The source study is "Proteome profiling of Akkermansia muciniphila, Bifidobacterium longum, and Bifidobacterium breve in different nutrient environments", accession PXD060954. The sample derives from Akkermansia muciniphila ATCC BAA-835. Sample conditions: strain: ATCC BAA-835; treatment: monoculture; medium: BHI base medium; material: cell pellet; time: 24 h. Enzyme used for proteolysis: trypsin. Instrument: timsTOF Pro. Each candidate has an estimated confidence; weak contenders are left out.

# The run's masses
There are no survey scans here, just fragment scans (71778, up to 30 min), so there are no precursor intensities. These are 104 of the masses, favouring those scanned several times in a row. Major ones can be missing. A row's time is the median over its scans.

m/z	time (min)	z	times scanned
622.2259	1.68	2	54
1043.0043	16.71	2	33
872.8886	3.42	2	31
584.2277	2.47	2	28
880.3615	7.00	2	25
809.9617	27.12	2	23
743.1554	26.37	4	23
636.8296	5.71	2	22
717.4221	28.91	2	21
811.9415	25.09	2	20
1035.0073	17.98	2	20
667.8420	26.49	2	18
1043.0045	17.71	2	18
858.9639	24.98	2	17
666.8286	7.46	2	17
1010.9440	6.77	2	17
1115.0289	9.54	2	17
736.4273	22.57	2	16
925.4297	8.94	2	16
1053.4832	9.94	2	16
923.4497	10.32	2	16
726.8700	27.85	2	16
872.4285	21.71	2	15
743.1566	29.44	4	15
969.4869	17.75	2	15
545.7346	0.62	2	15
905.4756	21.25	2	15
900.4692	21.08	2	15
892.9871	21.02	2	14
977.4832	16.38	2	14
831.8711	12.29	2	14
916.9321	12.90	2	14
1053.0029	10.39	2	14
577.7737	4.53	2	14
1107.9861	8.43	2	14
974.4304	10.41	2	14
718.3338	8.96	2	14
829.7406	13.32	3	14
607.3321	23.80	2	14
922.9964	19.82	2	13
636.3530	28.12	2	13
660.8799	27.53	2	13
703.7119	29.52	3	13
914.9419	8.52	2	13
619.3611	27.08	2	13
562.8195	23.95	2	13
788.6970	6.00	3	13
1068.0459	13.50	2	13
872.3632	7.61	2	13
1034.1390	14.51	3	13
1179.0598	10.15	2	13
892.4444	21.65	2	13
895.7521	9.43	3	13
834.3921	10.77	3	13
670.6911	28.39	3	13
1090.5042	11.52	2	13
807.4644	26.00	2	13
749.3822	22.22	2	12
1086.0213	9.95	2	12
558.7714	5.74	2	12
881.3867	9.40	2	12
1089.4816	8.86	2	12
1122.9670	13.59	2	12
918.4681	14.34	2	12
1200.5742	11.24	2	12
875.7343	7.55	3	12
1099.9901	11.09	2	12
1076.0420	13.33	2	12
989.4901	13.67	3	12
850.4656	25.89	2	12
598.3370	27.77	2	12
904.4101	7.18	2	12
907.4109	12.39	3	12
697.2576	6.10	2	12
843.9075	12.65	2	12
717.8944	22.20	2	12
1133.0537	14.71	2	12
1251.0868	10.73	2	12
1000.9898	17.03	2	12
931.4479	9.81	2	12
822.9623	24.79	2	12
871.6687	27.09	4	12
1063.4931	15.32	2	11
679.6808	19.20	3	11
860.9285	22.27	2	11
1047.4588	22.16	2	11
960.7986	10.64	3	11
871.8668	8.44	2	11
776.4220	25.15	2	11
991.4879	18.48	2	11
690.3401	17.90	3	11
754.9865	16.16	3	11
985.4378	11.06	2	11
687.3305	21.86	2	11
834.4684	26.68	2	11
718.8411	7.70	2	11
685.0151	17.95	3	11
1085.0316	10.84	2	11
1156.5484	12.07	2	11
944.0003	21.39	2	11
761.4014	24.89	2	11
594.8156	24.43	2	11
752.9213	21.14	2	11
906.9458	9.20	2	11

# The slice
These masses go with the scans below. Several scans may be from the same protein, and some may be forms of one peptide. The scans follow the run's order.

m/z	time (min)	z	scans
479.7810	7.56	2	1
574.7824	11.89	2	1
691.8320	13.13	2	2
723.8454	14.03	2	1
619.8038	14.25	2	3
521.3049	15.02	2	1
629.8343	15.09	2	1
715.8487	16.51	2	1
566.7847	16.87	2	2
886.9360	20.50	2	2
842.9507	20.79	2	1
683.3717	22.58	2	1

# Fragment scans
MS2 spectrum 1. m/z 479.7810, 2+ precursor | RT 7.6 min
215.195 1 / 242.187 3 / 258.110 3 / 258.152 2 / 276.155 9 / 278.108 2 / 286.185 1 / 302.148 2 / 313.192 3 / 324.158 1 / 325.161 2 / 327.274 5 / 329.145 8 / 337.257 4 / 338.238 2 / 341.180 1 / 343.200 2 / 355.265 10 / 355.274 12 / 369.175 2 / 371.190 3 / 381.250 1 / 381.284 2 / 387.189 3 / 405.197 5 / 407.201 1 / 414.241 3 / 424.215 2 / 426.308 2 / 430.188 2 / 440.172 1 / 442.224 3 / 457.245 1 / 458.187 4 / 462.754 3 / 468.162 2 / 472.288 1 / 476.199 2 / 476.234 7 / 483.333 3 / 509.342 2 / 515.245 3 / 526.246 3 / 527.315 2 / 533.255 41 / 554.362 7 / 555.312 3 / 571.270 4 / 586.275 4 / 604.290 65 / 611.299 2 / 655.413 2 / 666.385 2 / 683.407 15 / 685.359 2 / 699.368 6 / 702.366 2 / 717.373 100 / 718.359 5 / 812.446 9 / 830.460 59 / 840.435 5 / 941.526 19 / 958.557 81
Peak labels:
276.155 → y(2) +EK
405.197 → y(3) +E
476.234 → y(4) +A
533.255 → y(5) +G
604.290 → y(6) +A
717.373 → y(7) +I
830.460 → y(8) +L
242.187 → b(2) +KL
355.274 → b(3) +I
426.308 → b(4) +A
483.333 → b(5) +G
554.362 → b(6) +A
683.407 → b(7) +E
812.446 → b(8) +E
387.189 → y(3)-H2O
515.245 → y(5)-H2O
586.275 → y(6)-H2O
699.368 → y(7)-H2O
337.257 → b(3)-H2O
338.238 → b(3)-NH3
666.385 → b(7)-NH3
327.274 → a(3)
655.413 → a(7)
958.557 → precursor
258.110 → internal-GAE
329.145 → internal-AGAE
Leading candidate: KLIAGAEEK (0.99)
Protein: Mammalian cell entry related domain protein (Amuc_0161, B2ULW1)

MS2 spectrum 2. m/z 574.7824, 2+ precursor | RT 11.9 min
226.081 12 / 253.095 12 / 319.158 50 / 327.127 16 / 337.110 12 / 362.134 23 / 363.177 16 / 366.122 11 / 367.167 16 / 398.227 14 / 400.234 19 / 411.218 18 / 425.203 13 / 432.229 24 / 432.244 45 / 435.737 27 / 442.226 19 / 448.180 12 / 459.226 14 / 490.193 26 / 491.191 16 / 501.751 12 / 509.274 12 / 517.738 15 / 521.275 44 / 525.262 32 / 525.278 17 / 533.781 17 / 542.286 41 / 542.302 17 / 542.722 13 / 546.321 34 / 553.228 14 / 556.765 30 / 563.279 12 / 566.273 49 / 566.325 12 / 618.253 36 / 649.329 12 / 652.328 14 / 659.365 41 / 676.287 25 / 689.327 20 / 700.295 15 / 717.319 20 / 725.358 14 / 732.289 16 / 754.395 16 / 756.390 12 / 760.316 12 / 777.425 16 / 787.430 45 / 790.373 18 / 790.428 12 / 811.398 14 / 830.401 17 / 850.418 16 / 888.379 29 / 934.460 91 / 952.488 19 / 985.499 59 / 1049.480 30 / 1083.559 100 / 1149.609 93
Peak labels:
319.158 → y(3) +GDK
432.244 → y(4) +L
659.365 → y(6) +NI
787.430 → y(7) +Q
934.460 → y(8) +M(ox)
1049.480 → y(9) +D
362.134 → b(3) +VDM(ox)
490.193 → b(4) +Q
717.319 → b(6) +NI
830.401 → b(7) +L
459.226 → y(8)-NH3++
700.295 → b(6)-NH3
689.327 → a(6)
566.273 → precursor-NH3++
Leading candidate: VDM(ox)QNILGDK (0.99)
Protein: Mammalian cell entry related domain protein (Amuc_0161, B2ULW1)

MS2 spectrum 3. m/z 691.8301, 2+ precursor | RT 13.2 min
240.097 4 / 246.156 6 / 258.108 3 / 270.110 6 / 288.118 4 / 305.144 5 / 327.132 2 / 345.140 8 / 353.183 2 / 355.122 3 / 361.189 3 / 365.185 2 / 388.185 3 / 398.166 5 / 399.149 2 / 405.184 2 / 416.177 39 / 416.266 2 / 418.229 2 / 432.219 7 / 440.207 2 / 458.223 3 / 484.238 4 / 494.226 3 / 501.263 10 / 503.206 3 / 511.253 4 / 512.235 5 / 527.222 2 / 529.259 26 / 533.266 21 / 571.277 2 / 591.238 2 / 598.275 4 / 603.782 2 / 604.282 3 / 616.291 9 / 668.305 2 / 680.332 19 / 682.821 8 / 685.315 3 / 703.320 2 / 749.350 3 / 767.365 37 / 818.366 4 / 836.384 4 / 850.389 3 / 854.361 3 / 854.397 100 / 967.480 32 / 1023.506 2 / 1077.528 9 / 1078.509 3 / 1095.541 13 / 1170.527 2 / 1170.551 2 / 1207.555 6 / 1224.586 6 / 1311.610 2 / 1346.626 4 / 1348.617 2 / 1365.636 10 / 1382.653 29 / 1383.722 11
Peak labels:
246.156 → y(2) +AR
432.219 → y(4) +AD
533.266 → y(5) +T
680.332 → y(6) +F
767.365 → y(7) +S
854.397 → y(8) +S
967.480 → y(9) +I
484.238 → y(9)++
1095.541 → y(10) +Q
1224.586 → y(11) +E
1311.610 → y(12) +S
288.118 → b(3) +ASE
416.177 → b(4) +Q
529.259 → b(5) +I
616.291 → b(6) +S
703.320 → b(7) +S
850.389 → b(8) +F
749.350 → y(7)-H2O
836.384 → y(8)-H2O
1077.528 → y(10)-H2O
1078.509 → y(10)-NH3
1207.555 → y(11)-NH3
603.782 → y(11)-H2O++
604.282 → y(11)-NH3++
270.110 → b(3)-H2O
398.166 → b(4)-H2O
399.149 → b(4)-NH3
511.253 → b(5)-H2O
512.235 → b(5)-NH3
598.275 → b(6)-H2O
685.315 → b(7)-H2O
501.263 → a(5)
682.821 → precursor-H2O++
1382.653 → precursor
240.097 → internal-EQ-H2O
258.108 → internal-EQ
345.140 → internal-SEQ
458.223 → internal-SEQI
Leading candidate: ASEQISSFTADAR (0.99)
Protein: Mammalian cell entry related domain protein (Amuc_0161, B2ULW1)

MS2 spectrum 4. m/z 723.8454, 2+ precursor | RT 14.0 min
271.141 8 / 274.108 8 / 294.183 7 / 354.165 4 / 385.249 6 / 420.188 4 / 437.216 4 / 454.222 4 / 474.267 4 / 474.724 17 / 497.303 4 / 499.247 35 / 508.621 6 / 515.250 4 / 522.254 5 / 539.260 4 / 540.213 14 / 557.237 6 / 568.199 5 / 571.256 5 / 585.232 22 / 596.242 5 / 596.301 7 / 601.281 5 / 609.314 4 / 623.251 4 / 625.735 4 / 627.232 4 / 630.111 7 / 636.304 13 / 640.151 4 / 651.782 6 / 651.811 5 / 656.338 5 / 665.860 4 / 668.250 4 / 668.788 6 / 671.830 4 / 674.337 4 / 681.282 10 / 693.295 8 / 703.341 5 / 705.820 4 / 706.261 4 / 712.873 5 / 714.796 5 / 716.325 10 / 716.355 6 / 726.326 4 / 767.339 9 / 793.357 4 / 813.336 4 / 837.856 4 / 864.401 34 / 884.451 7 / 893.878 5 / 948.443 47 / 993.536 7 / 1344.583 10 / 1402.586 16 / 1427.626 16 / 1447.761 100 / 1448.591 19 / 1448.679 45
Peak labels:
681.282 → y(5)
948.443 → y(8) +PGL
474.724 → y(8)++
499.247 → b(5)
596.301 → b(6) +P
522.254 → y(9)-H2O++
636.304 → b(7)-NH3
Leading candidate: AGEQLPGLM(ox)EETR (0.90)
Protein: Mammalian cell entry related domain protein (Amuc_0161, B2ULW1)

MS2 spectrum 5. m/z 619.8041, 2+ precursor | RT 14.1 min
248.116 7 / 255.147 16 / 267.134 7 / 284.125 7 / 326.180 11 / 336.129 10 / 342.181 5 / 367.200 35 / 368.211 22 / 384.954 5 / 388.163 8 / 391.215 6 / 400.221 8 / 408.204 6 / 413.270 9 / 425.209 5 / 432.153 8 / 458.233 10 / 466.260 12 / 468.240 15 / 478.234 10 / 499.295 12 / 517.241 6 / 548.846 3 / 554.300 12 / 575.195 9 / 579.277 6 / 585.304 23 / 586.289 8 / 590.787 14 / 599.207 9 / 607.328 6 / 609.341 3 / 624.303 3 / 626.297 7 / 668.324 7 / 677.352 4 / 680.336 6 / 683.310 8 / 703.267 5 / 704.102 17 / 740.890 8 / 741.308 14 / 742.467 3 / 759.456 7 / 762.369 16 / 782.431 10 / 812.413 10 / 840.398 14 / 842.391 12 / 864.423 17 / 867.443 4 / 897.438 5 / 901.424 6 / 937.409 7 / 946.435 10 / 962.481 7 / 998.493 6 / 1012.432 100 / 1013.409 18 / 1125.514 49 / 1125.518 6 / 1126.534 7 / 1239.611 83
Peak labels: -
Leading candidate: unknown

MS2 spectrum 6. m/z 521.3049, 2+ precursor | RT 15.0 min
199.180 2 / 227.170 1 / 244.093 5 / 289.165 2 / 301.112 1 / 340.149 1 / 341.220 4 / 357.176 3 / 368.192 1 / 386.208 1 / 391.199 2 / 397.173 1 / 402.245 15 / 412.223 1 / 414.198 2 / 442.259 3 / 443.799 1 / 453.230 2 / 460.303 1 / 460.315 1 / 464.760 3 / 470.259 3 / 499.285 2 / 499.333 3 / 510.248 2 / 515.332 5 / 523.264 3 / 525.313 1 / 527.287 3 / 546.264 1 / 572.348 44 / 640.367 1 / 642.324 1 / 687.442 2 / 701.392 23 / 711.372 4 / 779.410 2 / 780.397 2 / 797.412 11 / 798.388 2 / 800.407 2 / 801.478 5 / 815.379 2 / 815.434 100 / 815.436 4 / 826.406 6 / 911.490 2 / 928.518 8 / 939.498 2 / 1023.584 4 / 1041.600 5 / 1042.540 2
Peak labels:
289.165 → y(2) +NR
402.245 → y(3) +L
515.332 → y(4) +I
572.348 → y(5) +G
701.392 → y(6) +E
815.436 → y(7) +N
928.518 → y(8) +I
464.760 → y(8)++
341.220 → b(3) +LIN
470.259 → b(4) +E
527.287 → b(5) +G
640.367 → b(6) +I
797.412 → y(7)-H2O
911.490 → y(8)-NH3
453.230 → b(4)-NH3
510.248 → b(5)-NH3
199.180 → a(2)
499.285 → a(5)
1041.600 → precursor
244.093 → internal-NE
301.112 → internal-NEG
357.176 → internal-INE
414.198 → internal-INEG
Leading candidate: LINEGILNR (0.99)
Protein: Mammalian cell entry related domain protein (Amuc_0161, B2ULW1)

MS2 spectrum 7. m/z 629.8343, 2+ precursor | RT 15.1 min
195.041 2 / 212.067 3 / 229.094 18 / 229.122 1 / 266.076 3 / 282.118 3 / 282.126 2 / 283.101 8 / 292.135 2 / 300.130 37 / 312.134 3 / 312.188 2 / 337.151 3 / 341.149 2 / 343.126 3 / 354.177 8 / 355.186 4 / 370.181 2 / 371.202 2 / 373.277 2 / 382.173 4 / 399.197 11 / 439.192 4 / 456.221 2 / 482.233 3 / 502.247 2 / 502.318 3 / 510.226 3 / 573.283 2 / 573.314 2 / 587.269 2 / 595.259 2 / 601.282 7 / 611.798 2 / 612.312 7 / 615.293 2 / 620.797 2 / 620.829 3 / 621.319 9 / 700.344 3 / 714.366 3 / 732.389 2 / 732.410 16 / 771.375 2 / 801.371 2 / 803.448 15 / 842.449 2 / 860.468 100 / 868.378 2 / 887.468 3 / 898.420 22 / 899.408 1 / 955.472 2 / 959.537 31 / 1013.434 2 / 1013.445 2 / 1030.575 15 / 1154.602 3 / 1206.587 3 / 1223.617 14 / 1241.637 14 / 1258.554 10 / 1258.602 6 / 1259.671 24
Peak labels:
373.277 → y(3) +ILK
502.318 → y(4) +E
732.410 → y(6) +TE
803.448 → y(7) +A
860.468 → y(8) +G
959.537 → y(9) +V
1030.575 → y(10) +A
229.094 → b(2) +NN
300.130 → b(3) +A
399.197 → b(4) +V
456.221 → b(5) +G
212.067 → b(2)-NH3
282.118 → b(3)-H2O
283.101 → b(3)-NH3
382.173 → b(4)-NH3
439.192 → b(5)-NH3
510.226 → b(6)-NH3
868.378 → b(9)-H2O
371.202 → a(4)
620.829 → precursor-H2O++
621.319 → precursor-NH3++
Leading candidate: NNAVGATEEILK (0.99)
Protein: Mammalian cell entry related domain protein (Amuc_0161, B2ULW1)

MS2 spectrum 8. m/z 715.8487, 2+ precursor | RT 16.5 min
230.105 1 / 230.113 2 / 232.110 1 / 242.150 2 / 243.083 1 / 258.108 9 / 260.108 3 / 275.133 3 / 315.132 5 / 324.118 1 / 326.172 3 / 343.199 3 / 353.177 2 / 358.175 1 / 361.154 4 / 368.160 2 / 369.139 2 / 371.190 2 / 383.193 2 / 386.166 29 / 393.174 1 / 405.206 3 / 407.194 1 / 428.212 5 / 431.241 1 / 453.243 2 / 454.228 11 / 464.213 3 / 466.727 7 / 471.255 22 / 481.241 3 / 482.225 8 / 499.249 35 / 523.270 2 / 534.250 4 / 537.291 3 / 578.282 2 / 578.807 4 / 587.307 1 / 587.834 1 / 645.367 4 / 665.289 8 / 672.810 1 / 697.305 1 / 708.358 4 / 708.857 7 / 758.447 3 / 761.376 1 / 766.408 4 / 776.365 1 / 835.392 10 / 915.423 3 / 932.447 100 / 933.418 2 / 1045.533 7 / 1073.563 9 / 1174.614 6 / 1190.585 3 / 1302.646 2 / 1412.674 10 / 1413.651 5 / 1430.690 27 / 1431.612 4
Compared with scan 4, this peptide measures about 15.99 Da lighter. The peaks in common include scan 4's b(5). Moved by the same mass, divided by the ion's charge: scan 4's y(5) to 665.289, y(8) to 932.447, y(8)++ to 466.727.
Peak labels:
405.206 → y(3) +ETR
534.250 → y(4) +E
665.289 → y(5) +M
835.392 → y(7) +GL
932.447 → y(8) +P
466.727 → y(8)++
1045.533 → y(9) +L
523.270 → y(9)++
258.108 → b(3) +AGE
386.166 → b(4) +Q
499.249 → b(5) +L
766.408 → b(8) +PGL
915.423 → y(8)-NH3
368.160 → b(4)-H2O
369.139 → b(4)-NH3
481.241 → b(5)-H2O
482.225 → b(5)-NH3
230.113 → a(3)
471.255 → a(5)
1430.690 → precursor
242.150 → internal-QL
315.132 → internal-GEQ
371.190 → internal-EQL
428.212 → internal-GEQL
Leading candidate: AGEQLPGLMEETR (0.99)
Protein: Mammalian cell entry related domain protein (Amuc_0161, B2ULW1)

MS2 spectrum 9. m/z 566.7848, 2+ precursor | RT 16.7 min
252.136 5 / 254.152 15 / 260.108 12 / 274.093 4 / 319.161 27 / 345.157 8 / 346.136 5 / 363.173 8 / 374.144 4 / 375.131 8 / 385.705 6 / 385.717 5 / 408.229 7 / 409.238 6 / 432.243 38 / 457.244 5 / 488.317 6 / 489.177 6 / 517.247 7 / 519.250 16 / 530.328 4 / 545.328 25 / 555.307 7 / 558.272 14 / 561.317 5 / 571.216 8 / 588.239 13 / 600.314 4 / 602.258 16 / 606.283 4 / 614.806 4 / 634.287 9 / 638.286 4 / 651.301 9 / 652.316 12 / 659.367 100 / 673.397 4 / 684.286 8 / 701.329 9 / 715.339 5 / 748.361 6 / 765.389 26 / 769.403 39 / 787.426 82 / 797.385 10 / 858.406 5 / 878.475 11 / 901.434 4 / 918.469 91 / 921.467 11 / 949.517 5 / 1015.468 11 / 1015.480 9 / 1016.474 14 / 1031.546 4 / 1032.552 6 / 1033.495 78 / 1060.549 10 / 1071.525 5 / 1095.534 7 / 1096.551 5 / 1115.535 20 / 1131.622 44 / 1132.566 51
Relative to scan 2, the neutral mass is about 16.00 Da lighter. Shared peaks include that scan's y(3), y(4), y(6) and y(7). Shifted by that mass: that scan's b(3) to 346.136, b(6) to 701.329, y(8) to 918.469, y(9) to 1033.495.
Peak labels:
319.161 → y(3) +GDK
432.243 → y(4) +L
545.328 → y(5) +I
659.367 → y(6) +N
787.426 → y(7) +Q
918.469 → y(8) +M
1033.495 → y(9) +D
517.247 → y(9)++
346.136 → b(3) +VDM
588.239 → b(5) +QN
701.329 → b(6) +I
385.705 → y(7)-NH3++
901.434 → y(8)-NH3
1015.480 → y(9)-H2O
1016.474 → y(9)-NH3
571.216 → b(5)-NH3
797.385 → b(7)-NH3
558.272 → precursor-NH3++
1132.566 → precursor
375.131 → internal-DMQ
489.177 → internal-DMQN
Leading candidate: VDMQNILGDK (0.99)
Protein: Mammalian cell entry related domain protein (Amuc_0161, B2ULW1)

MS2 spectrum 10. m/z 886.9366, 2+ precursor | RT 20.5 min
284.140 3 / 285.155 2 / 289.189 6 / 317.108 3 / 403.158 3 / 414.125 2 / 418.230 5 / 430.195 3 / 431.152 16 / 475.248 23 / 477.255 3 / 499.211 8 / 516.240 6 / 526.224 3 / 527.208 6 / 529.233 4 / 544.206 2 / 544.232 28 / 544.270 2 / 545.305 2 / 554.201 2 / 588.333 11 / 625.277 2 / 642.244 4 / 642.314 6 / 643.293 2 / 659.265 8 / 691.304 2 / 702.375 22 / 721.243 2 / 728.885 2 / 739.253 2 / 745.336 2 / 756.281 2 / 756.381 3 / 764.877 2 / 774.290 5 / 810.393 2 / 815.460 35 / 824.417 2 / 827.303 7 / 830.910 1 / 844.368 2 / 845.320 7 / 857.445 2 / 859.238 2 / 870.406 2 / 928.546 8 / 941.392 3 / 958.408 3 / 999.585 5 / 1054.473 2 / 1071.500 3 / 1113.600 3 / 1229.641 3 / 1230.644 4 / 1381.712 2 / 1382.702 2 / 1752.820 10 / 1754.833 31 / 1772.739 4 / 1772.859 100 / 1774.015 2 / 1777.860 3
Peak labels:
289.189 → y(3) +AAK
418.230 → y(4) +E
475.248 → y(5) +G
588.333 → y(6) +I
702.375 → y(7) +N
815.460 → y(8) +L
928.546 → y(9) +I
999.585 → y(10) +A
1229.641 → y(12) +DD
728.885 → y(14)++ +NI
317.108 → b(3) +NSD
431.152 → b(4) +N
544.232 → b(5) +I
659.265 → b(6) +D
774.290 → b(7) +D
845.320 → b(8) +A
958.408 → b(9) +I
1071.500 → b(10) +L
414.125 → b(4)-NH3
526.224 → b(5)-H2O
527.208 → b(5)-NH3
642.244 → b(6)-NH3
756.281 → b(7)-H2O
827.303 → b(8)-H2O
941.392 → b(9)-NH3
1054.473 → b(10)-NH3
403.158 → a(4)
516.240 → a(5)
1772.859 → precursor
285.155 → internal-NIG
430.195 → internal-SDNI
1230.644 → y(12) isotope
Leading candidate: NSDNIDDAILNIGEAAK (0.99)
Protein: Mammalian cell entry related domain protein (Amuc_0161, B2ULW1)

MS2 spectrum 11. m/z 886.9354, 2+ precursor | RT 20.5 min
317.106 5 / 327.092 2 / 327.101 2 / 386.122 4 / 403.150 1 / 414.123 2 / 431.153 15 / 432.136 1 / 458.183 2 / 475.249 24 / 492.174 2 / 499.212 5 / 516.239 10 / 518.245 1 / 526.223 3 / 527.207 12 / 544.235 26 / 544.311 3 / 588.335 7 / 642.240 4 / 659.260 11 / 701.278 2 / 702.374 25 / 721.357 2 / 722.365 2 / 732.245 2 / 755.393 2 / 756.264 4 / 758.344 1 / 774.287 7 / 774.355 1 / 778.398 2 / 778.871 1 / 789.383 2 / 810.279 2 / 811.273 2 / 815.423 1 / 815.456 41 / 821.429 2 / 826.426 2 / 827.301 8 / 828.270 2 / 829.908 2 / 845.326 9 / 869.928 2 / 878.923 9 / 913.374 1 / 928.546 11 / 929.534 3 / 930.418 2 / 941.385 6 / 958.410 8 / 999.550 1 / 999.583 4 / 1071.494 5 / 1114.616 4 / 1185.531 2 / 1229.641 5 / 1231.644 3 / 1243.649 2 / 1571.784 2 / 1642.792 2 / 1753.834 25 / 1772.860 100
The same precursor as scan 10 and at about the same time. The peaks in common include scan 10's b(10), y(5), y(6), y(7), y(8), y(9), y(10) and y(12).
Peak labels:
475.249 → y(5)
588.335 → y(6) +I
702.374 → y(7) +N
815.456 → y(8) +L
928.546 → y(9) +I
999.583 → y(10) +A
1114.616 → y(11) +D
1229.641 → y(12) +D
1571.784 → y(15) +DNI
829.908 → y(16)++ +S
317.106 → b(3) +NSD
431.153 → b(4) +N
544.235 → b(5) +I
659.260 → b(6) +D
774.287 → b(7) +D
845.326 → b(8) +A
958.410 → b(9) +I
1071.494 → b(10) +L
1185.531 → b(11) +N
414.123 → b(4)-NH3
526.223 → b(5)-H2O
527.207 → b(5)-NH3
642.240 → b(6)-NH3
827.301 → b(8)-H2O
941.385 → b(9)-NH3
516.239 → a(5)
930.418 → a(9)
1772.860 → precursor
Leading candidate: NSDNIDDAILNIGEAAK (0.99)
Protein: Mammalian cell entry related domain protein (Amuc_0161, B2ULW1)

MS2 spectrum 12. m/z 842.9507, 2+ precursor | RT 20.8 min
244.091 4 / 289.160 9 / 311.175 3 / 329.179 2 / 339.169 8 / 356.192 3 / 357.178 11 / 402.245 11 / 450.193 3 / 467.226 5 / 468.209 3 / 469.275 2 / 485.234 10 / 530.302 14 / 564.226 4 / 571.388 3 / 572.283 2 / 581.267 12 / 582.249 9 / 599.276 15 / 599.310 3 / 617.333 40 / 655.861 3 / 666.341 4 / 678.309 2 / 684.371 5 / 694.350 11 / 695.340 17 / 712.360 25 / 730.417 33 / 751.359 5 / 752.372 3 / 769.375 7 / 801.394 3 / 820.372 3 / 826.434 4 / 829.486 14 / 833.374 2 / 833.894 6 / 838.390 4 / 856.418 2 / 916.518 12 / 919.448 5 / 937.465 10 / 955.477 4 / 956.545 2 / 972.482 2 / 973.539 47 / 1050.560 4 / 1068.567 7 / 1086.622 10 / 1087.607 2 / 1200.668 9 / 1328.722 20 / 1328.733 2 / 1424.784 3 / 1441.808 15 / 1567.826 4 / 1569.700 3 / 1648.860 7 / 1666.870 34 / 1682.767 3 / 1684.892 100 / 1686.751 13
Peak labels:
289.160 → y(2) +NR
402.245 → y(3) +I
530.302 → y(4) +Q
617.333 → y(5) +S
730.417 → y(6) +L
829.486 → y(7) +V
916.518 → y(8) +S
973.539 → y(9) +G
1086.622 → y(10) +L
1200.668 → y(11) +N
1328.733 → y(12) +Q
1441.808 → y(13) +I
244.091 → b(2) +EN
357.178 → b(3) +I
485.234 → b(4) +Q
599.276 → b(5) +N
712.360 → b(6) +L
769.375 → b(7) +G
856.418 → b(8) +S
955.477 → b(9) +V
1068.567 → b(10) +L
655.861 → y(12)-H2O++
1424.784 → y(13)-NH3
339.169 → b(3)-H2O
467.226 → b(4)-H2O
468.209 → b(4)-NH3
581.267 → b(5)-H2O
582.249 → b(5)-NH3
694.350 → b(6)-H2O
695.340 → b(6)-NH3
937.465 → b(9)-H2O
1050.560 → b(10)-H2O
329.179 → a(3)
1684.892 → precursor
356.192 → internal-NIQ
469.275 → internal-IQNL
Leading candidate: ENIQNLGSVLSQINR (0.60); alternatively ENLQNLGSVLSQINR (0.35)
Leucine and isoleucine cannot be told apart here.
Protein: Mammalian cell entry related domain protein (Amuc_0161, B2ULW1)

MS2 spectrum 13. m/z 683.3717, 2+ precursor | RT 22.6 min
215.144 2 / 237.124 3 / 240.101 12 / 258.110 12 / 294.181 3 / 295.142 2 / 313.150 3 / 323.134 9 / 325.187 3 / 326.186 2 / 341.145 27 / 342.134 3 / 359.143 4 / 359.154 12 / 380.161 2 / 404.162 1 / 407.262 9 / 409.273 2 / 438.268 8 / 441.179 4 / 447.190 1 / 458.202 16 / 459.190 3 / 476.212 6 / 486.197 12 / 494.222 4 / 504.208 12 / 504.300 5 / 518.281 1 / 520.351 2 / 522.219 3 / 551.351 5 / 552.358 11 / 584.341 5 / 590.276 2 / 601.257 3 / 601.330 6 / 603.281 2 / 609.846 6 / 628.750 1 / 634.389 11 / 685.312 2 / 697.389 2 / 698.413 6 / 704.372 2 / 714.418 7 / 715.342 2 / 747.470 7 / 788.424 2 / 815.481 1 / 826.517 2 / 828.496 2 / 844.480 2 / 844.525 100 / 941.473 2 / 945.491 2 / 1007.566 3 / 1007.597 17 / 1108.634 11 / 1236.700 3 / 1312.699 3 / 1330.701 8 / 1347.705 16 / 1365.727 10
Peak labels:
294.181 → y(2) +FK
407.262 → y(3) +I
520.351 → y(4) +I
634.389 → y(5) +N
747.470 → y(6) +I
844.525 → y(7) +P
1007.597 → y(8) +Y
504.300 → y(8)++
1108.634 → y(9) +T
1236.700 → y(10) +Q
258.110 → b(2) +EQ
359.154 → b(3) +T
522.219 → b(4) +Y
609.846 → y(10)-H2O++
240.101 → b(2)-H2O
341.145 → b(3)-H2O
342.134 → b(3)-NH3
504.208 → b(4)-H2O
601.257 → b(5)-H2O
715.342 → b(6)-NH3
941.473 → b(8)-H2O
494.222 → a(4)
325.187 → internal-PIN
438.268 → internal-PINI
551.351 → internal-PINII
Leading candidate: EQTYPINIIFK (0.99)
Protein: Mammalian cell entry related domain protein (Amuc_0161, B2ULW1)

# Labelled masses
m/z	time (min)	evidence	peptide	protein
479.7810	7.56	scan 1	KLIAGAEEK	Mammalian cell entry related domain protein (B2ULW1)
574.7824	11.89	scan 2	VDM(ox)QNILGDK	Mammalian cell entry related domain protein (B2ULW1)
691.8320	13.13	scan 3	ASEQISSFTADAR	Mammalian cell entry related domain protein (B2ULW1)
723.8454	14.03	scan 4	AGEQLPGLM(ox)EETR	Mammalian cell entry related domain protein (B2ULW1)
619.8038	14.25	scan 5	unknown	-
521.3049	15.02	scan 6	LINEGILNR	Mammalian cell entry related domain protein (B2ULW1)
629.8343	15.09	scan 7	NNAVGATEEILK	Mammalian cell entry related domain protein (B2ULW1)
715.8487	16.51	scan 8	AGEQLPGLMEETR	Mammalian cell entry related domain protein (B2ULW1)
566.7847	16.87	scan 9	VDMQNILGDK	Mammalian cell entry related domain protein (B2ULW1)
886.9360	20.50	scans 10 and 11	NSDNIDDAILNIGEAAK	Mammalian cell entry related domain protein (B2ULW1)
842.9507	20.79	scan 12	ENIQNLGSVLSQINR (I or L uncertain)	Mammalian cell entry related domain protein (B2ULW1)
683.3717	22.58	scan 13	EQTYPINIIFK	Mammalian cell entry related domain protein (B2ULW1)

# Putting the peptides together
- Scans 1, 2, 3, 4, 6, 7, 8, 9, 10, 11, 12 and 13: 9 peptides of Mammalian cell entry related domain protein (Amuc_0161, B2ULW1). These scans cover residues 37-47, 101-110, 144-155, 163-179, 187-223, 238-246 and 267-279 of its 334 residues.